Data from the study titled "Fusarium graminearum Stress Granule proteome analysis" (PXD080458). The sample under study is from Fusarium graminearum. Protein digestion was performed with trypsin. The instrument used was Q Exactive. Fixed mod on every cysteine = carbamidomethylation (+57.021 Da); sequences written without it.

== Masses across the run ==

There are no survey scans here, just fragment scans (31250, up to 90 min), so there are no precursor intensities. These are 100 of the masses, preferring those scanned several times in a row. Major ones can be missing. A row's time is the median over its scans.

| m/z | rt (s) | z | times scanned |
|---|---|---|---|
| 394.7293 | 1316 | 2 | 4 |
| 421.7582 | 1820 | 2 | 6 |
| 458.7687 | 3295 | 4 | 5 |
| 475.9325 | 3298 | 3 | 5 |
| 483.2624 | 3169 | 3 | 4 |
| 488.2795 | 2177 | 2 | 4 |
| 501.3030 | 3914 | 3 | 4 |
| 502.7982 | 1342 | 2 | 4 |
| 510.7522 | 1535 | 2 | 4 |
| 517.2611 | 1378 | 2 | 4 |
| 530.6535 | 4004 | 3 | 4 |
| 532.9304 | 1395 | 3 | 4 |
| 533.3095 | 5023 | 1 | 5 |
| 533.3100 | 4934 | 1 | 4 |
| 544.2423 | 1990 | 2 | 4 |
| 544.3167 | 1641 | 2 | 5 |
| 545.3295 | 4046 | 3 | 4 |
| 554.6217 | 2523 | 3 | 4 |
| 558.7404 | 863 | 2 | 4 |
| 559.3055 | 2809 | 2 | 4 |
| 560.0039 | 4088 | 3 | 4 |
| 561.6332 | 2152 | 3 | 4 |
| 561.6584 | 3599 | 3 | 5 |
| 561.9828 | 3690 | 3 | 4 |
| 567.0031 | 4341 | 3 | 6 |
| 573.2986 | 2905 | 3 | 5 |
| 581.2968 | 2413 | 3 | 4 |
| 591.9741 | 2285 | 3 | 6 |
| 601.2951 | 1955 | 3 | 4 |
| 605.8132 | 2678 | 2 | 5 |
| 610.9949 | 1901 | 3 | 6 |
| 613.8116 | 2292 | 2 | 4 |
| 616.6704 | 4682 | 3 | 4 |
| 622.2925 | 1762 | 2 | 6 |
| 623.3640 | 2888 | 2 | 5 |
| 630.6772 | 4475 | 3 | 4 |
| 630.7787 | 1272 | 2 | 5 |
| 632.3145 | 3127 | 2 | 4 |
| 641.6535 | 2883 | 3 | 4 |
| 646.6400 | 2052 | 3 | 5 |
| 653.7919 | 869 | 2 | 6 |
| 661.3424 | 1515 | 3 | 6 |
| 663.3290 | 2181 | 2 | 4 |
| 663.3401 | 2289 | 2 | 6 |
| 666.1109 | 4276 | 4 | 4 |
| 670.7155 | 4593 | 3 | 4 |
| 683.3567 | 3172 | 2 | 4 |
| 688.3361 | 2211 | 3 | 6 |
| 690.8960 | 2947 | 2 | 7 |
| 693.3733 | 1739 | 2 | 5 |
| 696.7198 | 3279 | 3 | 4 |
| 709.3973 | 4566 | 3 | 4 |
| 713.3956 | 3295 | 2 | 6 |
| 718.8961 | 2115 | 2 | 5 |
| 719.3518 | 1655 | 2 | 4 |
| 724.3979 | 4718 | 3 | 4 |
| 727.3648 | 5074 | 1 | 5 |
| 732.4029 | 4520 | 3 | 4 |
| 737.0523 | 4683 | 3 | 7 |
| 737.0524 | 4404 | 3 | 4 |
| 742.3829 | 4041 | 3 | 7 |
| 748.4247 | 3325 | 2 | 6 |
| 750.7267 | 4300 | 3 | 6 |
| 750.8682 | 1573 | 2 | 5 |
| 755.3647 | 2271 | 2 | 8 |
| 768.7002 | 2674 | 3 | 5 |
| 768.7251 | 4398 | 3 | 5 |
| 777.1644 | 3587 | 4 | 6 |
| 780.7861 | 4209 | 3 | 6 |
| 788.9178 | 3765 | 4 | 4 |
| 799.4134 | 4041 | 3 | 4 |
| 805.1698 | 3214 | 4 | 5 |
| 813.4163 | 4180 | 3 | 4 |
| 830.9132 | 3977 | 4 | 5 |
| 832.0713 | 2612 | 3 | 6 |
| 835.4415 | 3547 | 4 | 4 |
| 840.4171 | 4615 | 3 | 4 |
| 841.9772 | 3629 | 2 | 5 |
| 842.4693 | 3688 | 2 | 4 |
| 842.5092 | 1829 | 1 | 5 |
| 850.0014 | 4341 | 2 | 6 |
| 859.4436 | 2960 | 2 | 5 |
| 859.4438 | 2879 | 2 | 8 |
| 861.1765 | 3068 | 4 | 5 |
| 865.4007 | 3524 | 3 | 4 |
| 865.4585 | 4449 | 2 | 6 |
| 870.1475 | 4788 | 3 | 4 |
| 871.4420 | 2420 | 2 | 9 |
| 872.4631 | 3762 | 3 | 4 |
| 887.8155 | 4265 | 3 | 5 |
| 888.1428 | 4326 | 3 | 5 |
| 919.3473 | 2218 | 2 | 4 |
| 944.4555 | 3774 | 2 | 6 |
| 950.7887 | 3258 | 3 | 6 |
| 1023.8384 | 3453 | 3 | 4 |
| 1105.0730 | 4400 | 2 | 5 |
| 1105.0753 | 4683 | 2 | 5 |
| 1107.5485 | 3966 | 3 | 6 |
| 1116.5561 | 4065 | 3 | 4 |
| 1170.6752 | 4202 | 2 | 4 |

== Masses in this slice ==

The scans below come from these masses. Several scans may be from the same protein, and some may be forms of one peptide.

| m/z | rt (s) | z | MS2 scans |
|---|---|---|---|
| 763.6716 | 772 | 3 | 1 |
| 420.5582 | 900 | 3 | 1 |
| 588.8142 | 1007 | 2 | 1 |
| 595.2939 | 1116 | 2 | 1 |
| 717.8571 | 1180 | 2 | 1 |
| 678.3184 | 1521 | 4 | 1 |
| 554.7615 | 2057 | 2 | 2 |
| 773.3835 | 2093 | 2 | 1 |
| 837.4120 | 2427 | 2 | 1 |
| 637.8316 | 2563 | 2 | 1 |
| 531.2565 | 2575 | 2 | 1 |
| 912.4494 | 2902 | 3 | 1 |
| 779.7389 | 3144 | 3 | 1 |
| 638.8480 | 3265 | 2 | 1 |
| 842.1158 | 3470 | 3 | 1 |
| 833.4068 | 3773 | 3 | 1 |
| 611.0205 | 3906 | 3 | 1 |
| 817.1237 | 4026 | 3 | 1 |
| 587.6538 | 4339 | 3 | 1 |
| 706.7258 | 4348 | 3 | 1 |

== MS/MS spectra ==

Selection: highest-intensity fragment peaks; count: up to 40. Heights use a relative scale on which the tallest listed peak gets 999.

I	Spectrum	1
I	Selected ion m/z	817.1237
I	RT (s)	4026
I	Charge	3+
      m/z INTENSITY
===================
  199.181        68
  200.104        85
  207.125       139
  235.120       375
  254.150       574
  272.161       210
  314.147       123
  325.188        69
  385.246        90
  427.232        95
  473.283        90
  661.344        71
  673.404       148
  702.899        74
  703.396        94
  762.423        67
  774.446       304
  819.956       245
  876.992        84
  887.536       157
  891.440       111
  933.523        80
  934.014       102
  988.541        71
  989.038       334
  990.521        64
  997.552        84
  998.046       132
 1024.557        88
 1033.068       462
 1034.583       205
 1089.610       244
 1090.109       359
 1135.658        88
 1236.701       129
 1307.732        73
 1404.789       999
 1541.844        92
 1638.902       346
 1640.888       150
Fragment ions: 473.283: y4, 673.404: y6 +SL, 774.446: y7 +T, 887.536: y8 +L, 1135.658: y10 +TF, 1236.701: y11 +T, 1307.732: y12 +A, 1404.789: y13 +P, 702.899: y13++, 1541.844: y14 +H, 1638.902: y15 +P, 819.956: y15++, 933.523: y17++ +NL, 997.552: y18++ +Q, 1033.068: y19++ +A, 1089.610: y20++ +L, 272.161: b3 +ASI, 385.246: b4 +L, 989.038: b19++, 762.423: y14-H2O++, 988.541: y18-H2O++, 1024.557: y19-NH3++, 254.150: b3-H2O, 200.104: internal AQ, 207.125: internal PH-CO, 235.120: internal PH, 314.147: internal AQN, 325.188: internal NLP, 427.232: internal LAQN, 703.396: y13++ isotope, 998.046: y18++ isotope, 1090.109: y20++ isotope
ID: ASILAQNLPHPATTFLTSLINAR, 0.99
Source protein: Uncharacterized protein (FUG_LOCUS356311, A0A2H3FG95, Gibberella zeae)

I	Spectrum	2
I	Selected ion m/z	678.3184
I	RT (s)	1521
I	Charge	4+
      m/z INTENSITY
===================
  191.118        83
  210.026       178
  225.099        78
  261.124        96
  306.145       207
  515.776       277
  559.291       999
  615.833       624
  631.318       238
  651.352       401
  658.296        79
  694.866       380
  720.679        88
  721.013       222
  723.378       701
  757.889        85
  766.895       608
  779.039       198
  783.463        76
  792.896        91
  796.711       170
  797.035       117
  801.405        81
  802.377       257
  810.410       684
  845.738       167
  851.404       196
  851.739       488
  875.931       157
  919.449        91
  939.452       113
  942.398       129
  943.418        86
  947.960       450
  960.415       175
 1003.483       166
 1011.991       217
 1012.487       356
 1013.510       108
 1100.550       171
Fragment ions: 631.318: y6, 515.776: y10++, 559.291: y11++ +S, 615.833: y12++ +I, 651.352: y13++ +A, 694.866: y14++ +S, 723.378: y15++ +G, 766.895: y16++ +S, 810.410: y17++ +S, 875.931: y18++ +M, 919.449: y19++ +S, 947.960: y20++ +G, 1011.991: y21++ +Q, 720.679: y22+++ +H, 802.377: y25+++ +ASS, 851.404: y26+++ +F, 306.145: b3 +SAF, 960.415: b10, 1013.510: y10-NH3, 1100.550: y11-NH3, 757.889: y16-H2O++, 801.405: y17-H2O++, 939.452: y20-NH3++, 1003.483: y21-NH3++, 225.099: internal SH, 721.013: y22+++ isotope, 851.739: y26+++ isotope, 1012.487: y21++ isotope
ID: SAFASSHQGSMSSGSAISGSVRPGSSQR, 0.99
Source protein: Protein kinase C-terminal domain-containing protein (FUG_LOCUS18581, A0A4E9DIN6, Gibberella zeae)

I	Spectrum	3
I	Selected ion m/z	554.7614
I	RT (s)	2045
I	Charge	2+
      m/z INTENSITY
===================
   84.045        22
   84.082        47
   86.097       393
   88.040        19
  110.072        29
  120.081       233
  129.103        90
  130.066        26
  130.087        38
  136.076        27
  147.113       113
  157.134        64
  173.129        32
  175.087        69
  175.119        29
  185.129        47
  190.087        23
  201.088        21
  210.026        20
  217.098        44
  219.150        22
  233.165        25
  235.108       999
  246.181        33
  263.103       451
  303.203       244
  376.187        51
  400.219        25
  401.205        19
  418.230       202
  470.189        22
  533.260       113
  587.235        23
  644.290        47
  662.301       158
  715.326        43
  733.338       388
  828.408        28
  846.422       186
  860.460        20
Fragment ions: nothing assigned
ID: unknown

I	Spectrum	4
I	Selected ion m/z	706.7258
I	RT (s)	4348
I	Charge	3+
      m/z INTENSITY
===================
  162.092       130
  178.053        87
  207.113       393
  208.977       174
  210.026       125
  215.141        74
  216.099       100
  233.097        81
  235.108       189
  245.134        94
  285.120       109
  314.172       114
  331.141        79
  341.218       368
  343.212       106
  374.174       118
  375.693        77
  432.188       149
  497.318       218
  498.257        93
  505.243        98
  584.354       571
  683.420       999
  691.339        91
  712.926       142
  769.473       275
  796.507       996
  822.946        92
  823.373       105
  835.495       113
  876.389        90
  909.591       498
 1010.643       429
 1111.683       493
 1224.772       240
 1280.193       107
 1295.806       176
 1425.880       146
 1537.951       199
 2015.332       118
Fragment ions: 341.218: y3 +PPK, 497.318: y4 +R, 584.354: y5 +S, 683.420: y6 +V, 796.507: y7 +I, 909.591: y8 +L, 1010.643: y9 +T, 1111.683: y10 +T, 1224.772: y11 +L, 1295.806: y12 +A, 712.926: y13++ +E, 1537.951: y14 +L, 769.473: y14++, 235.108: b2 +FS, 823.373: b7, 331.141: b3-H2O, 432.188: b4-H2O, 876.389: b8-H2O, 207.113: a2, 215.141: internal LT, 216.099: internal NT, 233.097: internal TM, 245.134: internal ML, 314.172: internal LEA, 343.212: internal VSR, 374.174: internal MLE
ID: FSNTMLEALTTLIVSRPPK, 0.99
Source protein: Vesicular-fusion protein SEC18 (FUG_LOCUS562330, A0A4U9F304, Gibberella zeae)

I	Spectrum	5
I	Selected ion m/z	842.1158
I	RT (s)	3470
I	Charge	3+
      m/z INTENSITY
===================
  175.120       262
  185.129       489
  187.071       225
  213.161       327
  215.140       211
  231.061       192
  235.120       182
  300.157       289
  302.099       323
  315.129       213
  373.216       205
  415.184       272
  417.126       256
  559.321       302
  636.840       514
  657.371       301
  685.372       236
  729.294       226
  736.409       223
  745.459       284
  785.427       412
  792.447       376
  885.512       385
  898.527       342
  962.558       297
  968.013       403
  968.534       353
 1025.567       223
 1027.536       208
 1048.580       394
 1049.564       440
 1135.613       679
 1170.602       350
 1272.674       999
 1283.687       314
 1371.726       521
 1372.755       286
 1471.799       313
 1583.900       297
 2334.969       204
Fragment ions: 559.321: y6, 885.512: y10, 1048.580: y11 +Y, 1135.613: y12 +S, 1272.674: y13 +H, 636.840: y13++, 1583.900: y16 +LVV, 792.447: y16++, 898.527: y18++ +IV, 962.558: y19++ +Q, 185.129: b2 +LA, 300.157: b3 +D, 415.184: b4 +D, 187.071: internal AD, 213.161: internal IV, 231.061: internal DD, 302.099: internal ADD, 315.129: internal GEQ, 417.126: internal DDGE
ID: LADDGEQIVLVVHSYGGLVGANAVK, 0.99
Source protein: AB hydrolase-1 domain-containing protein (FUG_LOCUS145201, A0A2H3GAK2, Gibberella zeae)

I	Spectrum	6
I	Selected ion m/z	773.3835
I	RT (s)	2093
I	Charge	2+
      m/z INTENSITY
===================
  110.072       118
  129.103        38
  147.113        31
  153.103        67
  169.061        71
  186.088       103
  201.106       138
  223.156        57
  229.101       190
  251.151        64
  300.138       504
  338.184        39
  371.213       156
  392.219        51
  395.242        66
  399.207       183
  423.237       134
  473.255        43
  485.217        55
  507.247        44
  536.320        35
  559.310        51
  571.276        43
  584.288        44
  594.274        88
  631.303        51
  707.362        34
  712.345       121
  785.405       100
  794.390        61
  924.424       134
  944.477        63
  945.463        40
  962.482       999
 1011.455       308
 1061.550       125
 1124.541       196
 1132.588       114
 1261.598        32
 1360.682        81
Fragment ions: 147.113: y1 +K, 392.219: y4 +STG, 507.247: y5 +D, 594.274: y6 +S, 707.362: y7 +L, 794.390: y8 +S, 962.482: y10 +PA, 1061.550: y11 +V, 1132.588: y12 +A, 1360.682: y14 +PM, 186.088: b2 +GQ, 485.217: b5 +PMA, 584.288: b6 +V, 129.103: y1-H2O, 944.477: y10-H2O, 945.463: y10-NH3, 169.061: b2-NH3, 201.106: internal PM-CO, 229.101: internal PM, 300.138: internal PMA, 399.207: internal PMAV, 571.276: internal PASLSD
ID: GQPMAVPASLSDSTGK, 0.99
Source protein: 1-acyl-sn-glycerol-3-phosphate acyltransferase (FUG_LOCUS103834, A0A4E9DML3, Gibberella zeae)

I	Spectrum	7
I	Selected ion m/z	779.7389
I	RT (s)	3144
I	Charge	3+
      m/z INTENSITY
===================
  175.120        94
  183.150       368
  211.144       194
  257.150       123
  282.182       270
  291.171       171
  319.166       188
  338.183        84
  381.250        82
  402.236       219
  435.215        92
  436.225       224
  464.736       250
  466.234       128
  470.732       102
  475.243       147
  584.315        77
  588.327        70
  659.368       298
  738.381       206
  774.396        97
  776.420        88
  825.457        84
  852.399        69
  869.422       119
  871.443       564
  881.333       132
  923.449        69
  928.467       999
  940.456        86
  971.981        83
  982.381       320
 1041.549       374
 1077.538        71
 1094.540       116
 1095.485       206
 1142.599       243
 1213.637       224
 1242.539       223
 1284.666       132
Fragment ions: 175.120: y1 +R, 338.183: y2 +Y, 475.243: y3 +H, 588.327: y4 +L, 659.368: y5 +A, 774.396: y6 +D, 871.443: y7 +P, 436.225: y7++, 928.467: y8 +G, 464.736: y8++, 1041.549: y9 +L, 1142.599: y10 +T, 1213.637: y11 +A, 1284.666: y12 +A, 971.981: y18++, 282.182: b3 +AIP, 183.150: internal IP-CO, 211.144: internal IP, 381.250: internal PIAV
ID: AIPIAVQDNMAATLGPDALHYR, 0.99
Source protein: AB hydrolase-1 domain-containing protein (FUG_LOCUS145201, A0A2H3GAK2, Gibberella zeae)

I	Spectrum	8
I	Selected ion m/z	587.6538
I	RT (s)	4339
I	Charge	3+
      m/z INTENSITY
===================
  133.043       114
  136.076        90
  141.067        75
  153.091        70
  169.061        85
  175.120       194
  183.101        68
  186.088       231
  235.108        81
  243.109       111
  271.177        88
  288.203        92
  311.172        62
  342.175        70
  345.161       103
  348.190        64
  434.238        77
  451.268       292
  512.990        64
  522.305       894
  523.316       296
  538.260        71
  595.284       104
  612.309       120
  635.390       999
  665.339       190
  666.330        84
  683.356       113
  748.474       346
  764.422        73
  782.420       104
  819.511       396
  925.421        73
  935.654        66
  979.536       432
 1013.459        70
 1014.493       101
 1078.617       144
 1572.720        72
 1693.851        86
Fragment ions: 175.120: y1 +R, 288.203: y2 +I, 451.268: y3 +Y, 522.305: y4 +A, 635.390: y5 +L, 748.474: y6 +L, 819.511: y7 +A, 979.536: y8 +C, 1078.617: y9 +V, 186.088: b2 +GQ, 243.109: b3 +G, 612.309: b7, 683.356: b8 +A, 782.420: b9 +V, 271.177: y2-NH3, 434.238: y3-NH3, 169.061: b2-NH3, 595.284: b7-NH3, 665.339: b8-H2O, 666.330: b8-NH3, 925.421: b10-NH3, 235.108: internal AY, 345.161: internal CAL, 348.190: internal LAY, 133.043: immonium C(cam), 136.076: immonium Y
ID: GQGLGQAAVCALLAYIR, 0.99
Source protein: Probable methionine--tRNA ligase, mitochondrial (FGRAMPH1_01T19057, A0A1C3YKC7, Gibberella zeae)

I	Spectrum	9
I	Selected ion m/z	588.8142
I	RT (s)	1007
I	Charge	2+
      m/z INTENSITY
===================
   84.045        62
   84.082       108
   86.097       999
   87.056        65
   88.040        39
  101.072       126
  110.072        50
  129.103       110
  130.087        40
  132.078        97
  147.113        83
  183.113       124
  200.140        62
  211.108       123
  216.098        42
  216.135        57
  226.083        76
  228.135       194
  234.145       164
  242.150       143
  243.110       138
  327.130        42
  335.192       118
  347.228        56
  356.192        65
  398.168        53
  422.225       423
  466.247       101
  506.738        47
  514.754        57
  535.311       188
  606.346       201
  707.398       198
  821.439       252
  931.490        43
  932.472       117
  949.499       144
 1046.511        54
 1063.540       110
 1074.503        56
Fragment ions: 147.113: y1 +K, 234.145: y2 +S, 335.192: y3 +T, 422.225: y4 +S, 535.311: y5 +I, 606.346: y6 +A, 707.398: y7 +T, 821.439: y8 +N, 949.499: y9 +Q, 1063.540: y10 +N, 228.135: b2 +IN, 356.192: b3 +Q, 129.103: y1-H2O, 130.087: y1-NH3, 216.135: y2-H2O, 931.490: y9-H2O, 932.472: y9-NH3, 466.247: y9-H2O++, 1046.511: y10-NH3, 211.108: b2-NH3, 200.140: a2, 216.098: internal NT, 243.110: internal NQ, 84.045: immonium Q-NH3, 84.082: immonium K-NH3, 86.097: immonium L/I, 87.056: immonium N, 101.072: immonium Q
ID: INQNTAISTSK, 0.99
Source protein: Probable methionine--tRNA ligase, mitochondrial (FGRAMPH1_01T19057, A0A1C3YKC7, Gibberella zeae)

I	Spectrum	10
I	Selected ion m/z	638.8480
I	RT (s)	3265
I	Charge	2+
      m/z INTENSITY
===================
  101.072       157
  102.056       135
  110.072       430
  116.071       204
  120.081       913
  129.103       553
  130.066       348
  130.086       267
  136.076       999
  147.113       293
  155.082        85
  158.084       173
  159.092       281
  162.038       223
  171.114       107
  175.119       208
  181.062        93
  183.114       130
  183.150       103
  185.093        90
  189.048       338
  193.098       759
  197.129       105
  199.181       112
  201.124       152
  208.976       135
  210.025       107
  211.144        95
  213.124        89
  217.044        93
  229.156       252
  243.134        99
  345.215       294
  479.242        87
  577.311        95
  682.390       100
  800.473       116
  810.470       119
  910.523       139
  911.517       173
Fragment ions: nothing assigned
ID: unassigned

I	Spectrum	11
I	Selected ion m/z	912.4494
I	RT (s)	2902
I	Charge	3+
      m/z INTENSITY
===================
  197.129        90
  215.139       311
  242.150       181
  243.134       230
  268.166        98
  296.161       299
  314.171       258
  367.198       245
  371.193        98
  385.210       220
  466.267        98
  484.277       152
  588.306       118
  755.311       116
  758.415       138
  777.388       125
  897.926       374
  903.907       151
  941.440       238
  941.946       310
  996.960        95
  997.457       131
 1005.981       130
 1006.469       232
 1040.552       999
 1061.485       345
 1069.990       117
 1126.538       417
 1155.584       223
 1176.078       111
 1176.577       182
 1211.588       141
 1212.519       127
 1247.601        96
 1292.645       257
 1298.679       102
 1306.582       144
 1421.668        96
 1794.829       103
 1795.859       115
Fragment ions: 588.306: y5, 758.415: y7 +AV, 1040.552: y10 +PNA, 1155.584: y11 +D, 1292.645: y12 +H, 1421.668: y13 +E, 1794.829: y16 +PEF, 897.926: y16++, 941.440: y17++ +S, 1069.990: y19++ +QE, 1126.538: y20++ +L, 1176.078: y21++ +V, 1211.588: y22++ +A, 243.134: b2 +EL, 314.171: b3 +A, 385.210: b4 +A, 484.277: b5 +V, 371.193: y7-NH3++, 996.960: y18-H2O++, 997.457: y18-NH3++, 1061.485: y19-NH3++, 296.161: b3-H2O, 367.198: b4-H2O, 466.267: b5-H2O, 215.139: a2, 242.150: internal LQ, 941.946: y17++ isotope, 1176.577: y21++ isotope
ID: ELAAVLQESPEFEHDPNAAVNEIGR, 0.99
Source protein: Vesicular-fusion protein SEC18 (FUG_LOCUS562330, A0A4U9F304, Gibberella zeae)

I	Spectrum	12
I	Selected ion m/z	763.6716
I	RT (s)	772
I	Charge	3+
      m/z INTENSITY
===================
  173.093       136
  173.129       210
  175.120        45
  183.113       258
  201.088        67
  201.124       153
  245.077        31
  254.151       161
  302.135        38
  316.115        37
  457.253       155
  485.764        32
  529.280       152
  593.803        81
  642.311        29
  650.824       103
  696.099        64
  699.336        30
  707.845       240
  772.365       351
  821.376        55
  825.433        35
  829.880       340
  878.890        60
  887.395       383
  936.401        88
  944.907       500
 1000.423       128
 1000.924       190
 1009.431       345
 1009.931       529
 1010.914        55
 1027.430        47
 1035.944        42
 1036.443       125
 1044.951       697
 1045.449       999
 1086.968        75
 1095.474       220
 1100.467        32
Fragment ions: 175.120: y1 +R, 457.253: y5, 485.764: y9++, 529.280: y10++ +S, 593.803: y11++ +E, 650.824: y12++ +N, 707.845: y13++ +N, 772.365: y14++ +E, 829.880: y15++ +D, 887.395: y16++ +D, 944.907: y17++ +D, 1009.431: y18++ +E, 1044.951: y19++ +A, 1095.474: y20++ +T, 201.124: b2 +VT, 825.433: y8-NH3, 642.311: y12-NH3++, 699.336: y13-NH3++, 936.401: y17-NH3++, 1000.423: y18-H2O++, 1000.924: y18-NH3++, 1035.944: y19-H2O++, 1036.443: y19-NH3++, 1086.968: y20-NH3++, 183.113: b2-H2O, 254.151: b3-H2O, 173.129: a2, 173.093: internal TA, 201.088: internal AE, 245.077: internal ED, 302.135: internal TAE, 316.115: internal AED, 1009.931: y18++ isotope, 1045.449: y19++ isotope
ID: VTAEDDDENNESQTQRPGGAR, 0.99
Source protein: Uncharacterized protein (FUG_LOCUS356311, A0A2H3FG95, Gibberella zeae)

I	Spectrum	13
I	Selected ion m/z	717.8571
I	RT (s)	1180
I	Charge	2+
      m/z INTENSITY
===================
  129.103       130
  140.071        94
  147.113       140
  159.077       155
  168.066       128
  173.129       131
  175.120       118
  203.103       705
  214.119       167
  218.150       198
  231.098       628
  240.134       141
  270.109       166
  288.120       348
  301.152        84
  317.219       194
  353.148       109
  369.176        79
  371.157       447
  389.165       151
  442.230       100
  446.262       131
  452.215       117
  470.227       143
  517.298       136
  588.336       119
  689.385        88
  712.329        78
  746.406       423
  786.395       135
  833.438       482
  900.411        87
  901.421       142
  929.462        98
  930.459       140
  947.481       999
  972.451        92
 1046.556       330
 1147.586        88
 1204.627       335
Fragment ions: 147.113: y1 +K, 218.150: y2 +A, 317.219: y3 +V, 446.262: y4 +E, 517.298: y5 +A, 588.336: y6 +A, 689.385: y7 +T, 746.406: y8 +G, 833.438: y9 +S, 947.481: y10 +N, 1046.556: y11 +V, 1147.586: y12 +T, 1204.627: y13 +G, 231.098: b2 +TE, 288.120: b3 +G, 389.165: b4 +T, 129.103: y1-H2O, 929.462: y10-H2O, 930.459: y10-NH3, 270.109: b3-H2O, 371.157: b4-H2O, 470.227: b5-H2O, 900.411: b10-H2O, 203.103: a2, 159.077: internal GT, 214.119: internal VN, 301.152: internal VNS
ID: TEGTVNSGTAAEVAK, 0.99
Source protein: Uncharacterized protein (FUG_LOCUS89227, A0A2H3HSP1, Gibberella zeae)

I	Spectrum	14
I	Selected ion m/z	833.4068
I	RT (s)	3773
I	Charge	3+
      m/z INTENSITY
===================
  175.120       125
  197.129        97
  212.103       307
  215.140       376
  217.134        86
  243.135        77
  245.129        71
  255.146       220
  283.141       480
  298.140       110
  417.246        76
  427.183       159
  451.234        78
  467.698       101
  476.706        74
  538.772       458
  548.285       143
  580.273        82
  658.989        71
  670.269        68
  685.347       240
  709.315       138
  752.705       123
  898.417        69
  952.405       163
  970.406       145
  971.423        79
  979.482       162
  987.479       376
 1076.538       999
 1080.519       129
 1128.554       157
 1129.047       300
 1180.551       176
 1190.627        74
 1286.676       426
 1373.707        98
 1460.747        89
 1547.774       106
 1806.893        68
Fragment ions: 175.120: y1 +R, 417.246: y3 +LE, 548.285: y4 +M, 685.347: y5 +H, 979.482: y7 +FF, 1076.538: y8 +P, 538.772: y8++, 1286.676: y10 +PL, 1373.707: y11 +S, 1460.747: y12 +S, 1547.774: y13 +S, 987.479: y17++, 1128.554: y21++, 243.135: b2 +EI, 215.140: a2, 212.103: internal PGG, 217.134: internal PF-CO, 245.129: internal PF, 283.141: internal PGGA, 298.140: internal PAE, 427.183: internal PAEE, 451.234: internal PGGAPA, 1129.047: y21++ isotope
ID: EIPGGAPAEESSSPLPFFHMLER, 0.99
Source protein: 5'-deoxynucleotidase (FGRAMPH1_01T18457, A0A1C3YJT9, Gibberella zeae)

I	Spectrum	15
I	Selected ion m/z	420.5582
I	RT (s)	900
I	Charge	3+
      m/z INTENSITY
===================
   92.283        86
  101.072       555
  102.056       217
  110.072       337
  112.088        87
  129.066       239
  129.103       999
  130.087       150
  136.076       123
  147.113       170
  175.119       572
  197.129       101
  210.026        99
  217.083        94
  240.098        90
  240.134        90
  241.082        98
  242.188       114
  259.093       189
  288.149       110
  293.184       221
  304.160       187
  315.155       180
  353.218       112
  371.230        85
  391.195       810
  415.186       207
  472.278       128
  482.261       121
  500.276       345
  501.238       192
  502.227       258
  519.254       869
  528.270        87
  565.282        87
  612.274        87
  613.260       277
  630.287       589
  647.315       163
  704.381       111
Fragment ions: 175.119: y1 +R, 304.160: y2 +E, 391.195: y3 +S, 519.254: y4 +Q, 647.315: y5 +Q, 242.188: b2 +LK, 371.230: b3 +E, 500.276: b4 +E, 501.238: y4-H2O, 502.227: y4-NH3, 630.287: y5-NH3, 315.155: y5-H2O++, 565.282: y9-NH3++, 353.218: b3-H2O, 482.261: b4-H2O, 472.278: a4, 217.083: internal SE, 241.082: internal EE-H2O, 259.093: internal EE, 101.072: immonium Q, 102.056: immonium E, 112.088: immonium R-NH3
ID: LKEEIQQSER, 0.99
Source protein: Uncharacterized protein (FUG_LOCUS356311, A0A2H3FG95, Gibberella zeae)

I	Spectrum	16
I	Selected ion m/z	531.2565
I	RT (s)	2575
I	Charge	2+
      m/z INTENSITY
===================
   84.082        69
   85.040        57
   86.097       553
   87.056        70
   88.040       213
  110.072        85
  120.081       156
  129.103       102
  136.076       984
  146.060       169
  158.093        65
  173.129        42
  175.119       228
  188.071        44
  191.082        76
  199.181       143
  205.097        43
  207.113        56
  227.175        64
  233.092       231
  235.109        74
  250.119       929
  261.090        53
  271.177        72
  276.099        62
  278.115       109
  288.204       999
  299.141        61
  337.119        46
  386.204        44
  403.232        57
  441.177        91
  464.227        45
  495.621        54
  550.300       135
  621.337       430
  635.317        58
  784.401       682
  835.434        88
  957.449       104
Fragment ions: 175.119: y1 +R, 288.204: y2 +L, 403.232: y3 +D, 550.300: y4 +F, 621.337: y5 +A, 784.401: y6 +Y, 278.115: b2 +NY, 441.177: b3 +Y, 158.093: y1-NH3, 271.177: y2-NH3, 386.204: y3-NH3, 261.090: b2-NH3, 87.056: a1, 250.119: a2, 207.113: internal YA-CO, 235.109: internal YA, 86.097: immonium L/I, 88.040: immonium D, 120.081: immonium F, 136.076: immonium Y
ID: NYYAFDLR, 0.99
Source protein: SGNH hydrolase-type esterase domain-containing protein (FUG_LOCUS257927, A0A2H3FT96, Gibberella zeae)

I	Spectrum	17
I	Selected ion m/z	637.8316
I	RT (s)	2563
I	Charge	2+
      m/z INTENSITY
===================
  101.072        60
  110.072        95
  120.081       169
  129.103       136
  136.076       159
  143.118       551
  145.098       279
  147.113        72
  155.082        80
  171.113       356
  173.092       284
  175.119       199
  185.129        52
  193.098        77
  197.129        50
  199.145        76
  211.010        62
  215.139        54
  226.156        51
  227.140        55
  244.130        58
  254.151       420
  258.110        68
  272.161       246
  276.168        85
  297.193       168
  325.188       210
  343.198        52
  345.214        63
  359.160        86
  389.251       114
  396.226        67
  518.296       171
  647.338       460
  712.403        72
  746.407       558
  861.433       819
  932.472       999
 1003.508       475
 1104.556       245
Fragment ions: 175.119: y1 +R, 276.168: y2 +T, 389.251: y3 +L, 518.296: y4 +E, 647.338: y5 +E, 746.407: y6 +V, 861.433: y7 +D, 932.472: y8 +A, 1003.508: y9 +A, 1104.556: y10 +T, 171.113: b2 +GL, 272.161: b3 +T, 343.198: b4 +A, 254.151: b3-H2O, 325.188: b4-H2O, 396.226: b5-H2O, 143.118: a2, 145.098: internal TA-CO, 155.082: internal TA-H2O, 173.092: internal TA, 197.129: internal LT-H2O, 215.139: internal LT, 244.130: internal TAA, 258.110: internal AAD, 359.160: internal TAAD
ID: GLTAADVEELTR, 0.99
Source protein: 1-acyl-sn-glycerol-3-phosphate acyltransferase (FUG_LOCUS103834, A0A4E9DML3, Gibberella zeae)

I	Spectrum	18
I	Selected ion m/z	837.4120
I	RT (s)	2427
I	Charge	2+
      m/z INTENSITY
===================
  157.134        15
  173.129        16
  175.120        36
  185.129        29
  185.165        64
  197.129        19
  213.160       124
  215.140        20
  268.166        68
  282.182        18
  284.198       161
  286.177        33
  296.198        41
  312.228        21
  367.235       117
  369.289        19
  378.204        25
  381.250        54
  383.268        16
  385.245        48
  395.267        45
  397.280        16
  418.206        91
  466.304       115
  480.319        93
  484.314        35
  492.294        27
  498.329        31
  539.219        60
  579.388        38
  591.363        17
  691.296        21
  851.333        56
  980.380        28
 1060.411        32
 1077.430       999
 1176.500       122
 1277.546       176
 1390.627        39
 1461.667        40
Fragment ions: 175.120: y1 +R, 418.206: y3 +NE, 691.296: y6 +SAD, 851.333: y7 +C, 980.380: y8 +E, 1077.430: y9 +P, 539.219: y9++, 1176.500: y10 +V, 1277.546: y11 +T, 1390.627: y12 +L, 1461.667: y13 +A, 213.160: b2 +VL, 284.198: b3 +A, 397.280: b4 +L, 498.329: b5 +T, 1060.411: y9-NH3, 480.319: b5-H2O, 579.388: b6-H2O, 185.165: a2, 369.289: a4, 157.134: internal LA-CO, 185.129: internal LA, 197.129: internal VP, 215.140: internal LT, 268.166: internal ALT-H2O, 286.177: internal ALT, 385.245: internal ALTV
ID: VLALTVPECSADNER, 0.99
Source protein: SGNH hydrolase-type esterase domain-containing protein (FUG_LOCUS257927, A0A2H3FT96, Gibberella zeae)

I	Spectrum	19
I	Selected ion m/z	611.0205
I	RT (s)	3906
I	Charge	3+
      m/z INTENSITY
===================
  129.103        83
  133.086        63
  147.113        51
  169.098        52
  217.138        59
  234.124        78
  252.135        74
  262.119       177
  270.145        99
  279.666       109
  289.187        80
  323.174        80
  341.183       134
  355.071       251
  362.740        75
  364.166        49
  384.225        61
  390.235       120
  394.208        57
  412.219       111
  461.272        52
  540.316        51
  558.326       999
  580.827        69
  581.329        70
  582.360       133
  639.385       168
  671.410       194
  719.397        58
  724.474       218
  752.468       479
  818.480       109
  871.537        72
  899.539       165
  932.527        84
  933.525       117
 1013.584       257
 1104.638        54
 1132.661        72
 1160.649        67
Fragment ions: nothing assigned
ID: unknown

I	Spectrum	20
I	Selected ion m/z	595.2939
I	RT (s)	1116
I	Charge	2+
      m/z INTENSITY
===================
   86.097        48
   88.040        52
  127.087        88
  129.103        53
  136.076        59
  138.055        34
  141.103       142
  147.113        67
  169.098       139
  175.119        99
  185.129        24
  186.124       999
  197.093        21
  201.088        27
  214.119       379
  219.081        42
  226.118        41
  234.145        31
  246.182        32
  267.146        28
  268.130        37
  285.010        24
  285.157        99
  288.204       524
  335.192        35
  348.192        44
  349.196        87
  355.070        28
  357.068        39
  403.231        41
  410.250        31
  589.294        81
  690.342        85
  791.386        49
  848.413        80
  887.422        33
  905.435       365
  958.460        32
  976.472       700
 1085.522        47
Fragment ions: 175.119: y1 +R, 288.204: y2 +I, 403.231: y3 +D, 589.294: y5 +GE, 690.342: y6 +T, 791.386: y7 +T, 848.413: y8 +G, 905.435: y9 +G, 976.472: y10 +A, 214.119: b2 +NV, 285.157: b3 +A, 887.422: y9-H2O, 958.460: y10-H2O, 197.093: b2-NH3, 267.146: b3-H2O, 268.130: b3-NH3, 186.124: a2, 86.097: immonium L/I, 88.040: immonium D
ID: NVAGGTTGEDIR, 0.99
Source protein: 5'-deoxynucleotidase (FGRAMPH1_01T18457, A0A1C3YJT9, Gibberella zeae)

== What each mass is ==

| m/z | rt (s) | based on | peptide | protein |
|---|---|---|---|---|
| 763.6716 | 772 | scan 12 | VTAEDDDENNESQTQRPGGAR | Uncharacterized protein (A0A2H3FG95) |
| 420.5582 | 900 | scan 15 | LKEEIQQSER | Uncharacterized protein (A0A2H3FG95) |
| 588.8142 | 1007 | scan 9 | INQNTAISTSK | Probable methionine--tRNA ligase, mitochondrial (A0A1C3YKC7) |
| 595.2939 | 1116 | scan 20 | NVAGGTTGEDIR | 5'-deoxynucleotidase (A0A1C3YJT9) |
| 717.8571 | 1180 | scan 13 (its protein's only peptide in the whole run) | TEGTVNSGTAAEVAK | Uncharacterized protein (A0A2H3HSP1) (rests on one peptide) |
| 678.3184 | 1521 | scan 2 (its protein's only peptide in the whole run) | SAFASSHQGSMSSGSAISGSVRPGSSQR | Protein kinase C-terminal domain-containing protein (A0A4E9DIN6) (rests on one peptide) |
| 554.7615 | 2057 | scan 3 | not assigned | - |
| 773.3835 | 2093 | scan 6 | GQPMAVPASLSDSTGK | 1-acyl-sn-glycerol-3-phosphate acyltransferase (A0A4E9DML3) |
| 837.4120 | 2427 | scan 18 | VLALTVPECSADNER | SGNH hydrolase-type esterase domain-containing protein (A0A2H3FT96) |
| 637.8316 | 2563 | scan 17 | GLTAADVEELTR | 1-acyl-sn-glycerol-3-phosphate acyltransferase (A0A4E9DML3) |
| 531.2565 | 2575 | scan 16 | NYYAFDLR | SGNH hydrolase-type esterase domain-containing protein (A0A2H3FT96) |
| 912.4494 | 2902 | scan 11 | ELAAVLQESPEFEHDPNAAVNEIGR | Vesicular-fusion protein SEC18 (A0A4U9F304) |
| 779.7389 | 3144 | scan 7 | AIPIAVQDNMAATLGPDALHYR | AB hydrolase-1 domain-containing protein (A0A2H3GAK2) |
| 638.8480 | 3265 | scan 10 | not assigned | - |
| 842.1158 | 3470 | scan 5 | LADDGEQIVLVVHSYGGLVGANAVK | AB hydrolase-1 domain-containing protein (A0A2H3GAK2) |
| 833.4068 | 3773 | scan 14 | EIPGGAPAEESSSPLPFFHMLER | 5'-deoxynucleotidase (A0A1C3YJT9) |
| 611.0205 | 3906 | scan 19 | not assigned | - |
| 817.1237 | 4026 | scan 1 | ASILAQNLPHPATTFLTSLINAR | Uncharacterized protein (A0A2H3FG95) |
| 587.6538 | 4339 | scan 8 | GQGLGQAAVCALLAYIR | Probable methionine--tRNA ligase, mitochondrial (A0A1C3YKC7) |
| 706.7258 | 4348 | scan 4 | FSNTMLEALTTLIVSRPPK | Vesicular-fusion protein SEC18 (A0A4U9F304) |

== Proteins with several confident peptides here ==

- Scans 1, 12 and 15: 3 peptides of Uncharacterized protein (FUG_LOCUS356311, A0A2H3FG95, Gibberella zeae). These scans cover residues 9-31, 123-143 and 233-242 of its 245 residues.
- Scans 4 and 11: 2 peptides of Vesicular-fusion protein SEC18 (FUG_LOCUS562330, A0A4U9F304, Gibberella zeae). These scans cover residues 695-713 and 752-776 of its 822 residues.
- Scans 5 and 7: 2 peptides of AB hydrolase-1 domain-containing protein (FUG_LOCUS145201, A0A2H3GAK2, Gibberella zeae). These scans cover residues 65-89 and 198-219 of its 252 residues.
- Scans 6 and 17: 2 peptides of 1-acyl-sn-glycerol-3-phosphate acyltransferase (FUG_LOCUS103834, A0A4E9DML3, Gibberella zeae). These scans cover residues 247-258 and 277-292 of its 303 residues.
- Scans 8 and 9: 2 peptides of Probable methionine--tRNA ligase, mitochondrial (FGRAMPH1_01T19057, A0A1C3YKC7, Gibberella zeae). These scans cover residues 686-696 and 814-830 of its 912 residues.
- Scans 14 and 20: 2 peptides of 5'-deoxynucleotidase (FGRAMPH1_01T18457, A0A1C3YJT9, Gibberella zeae). These scans cover residues 97-119 and 212-223 of its 326 residues.
- Scans 16 and 18: 2 peptides of SGNH hydrolase-type esterase domain-containing protein (FUG_LOCUS257927, A0A2H3FT96, Gibberella zeae). These scans cover residues 115-129 and 148-155 of its 245 residues.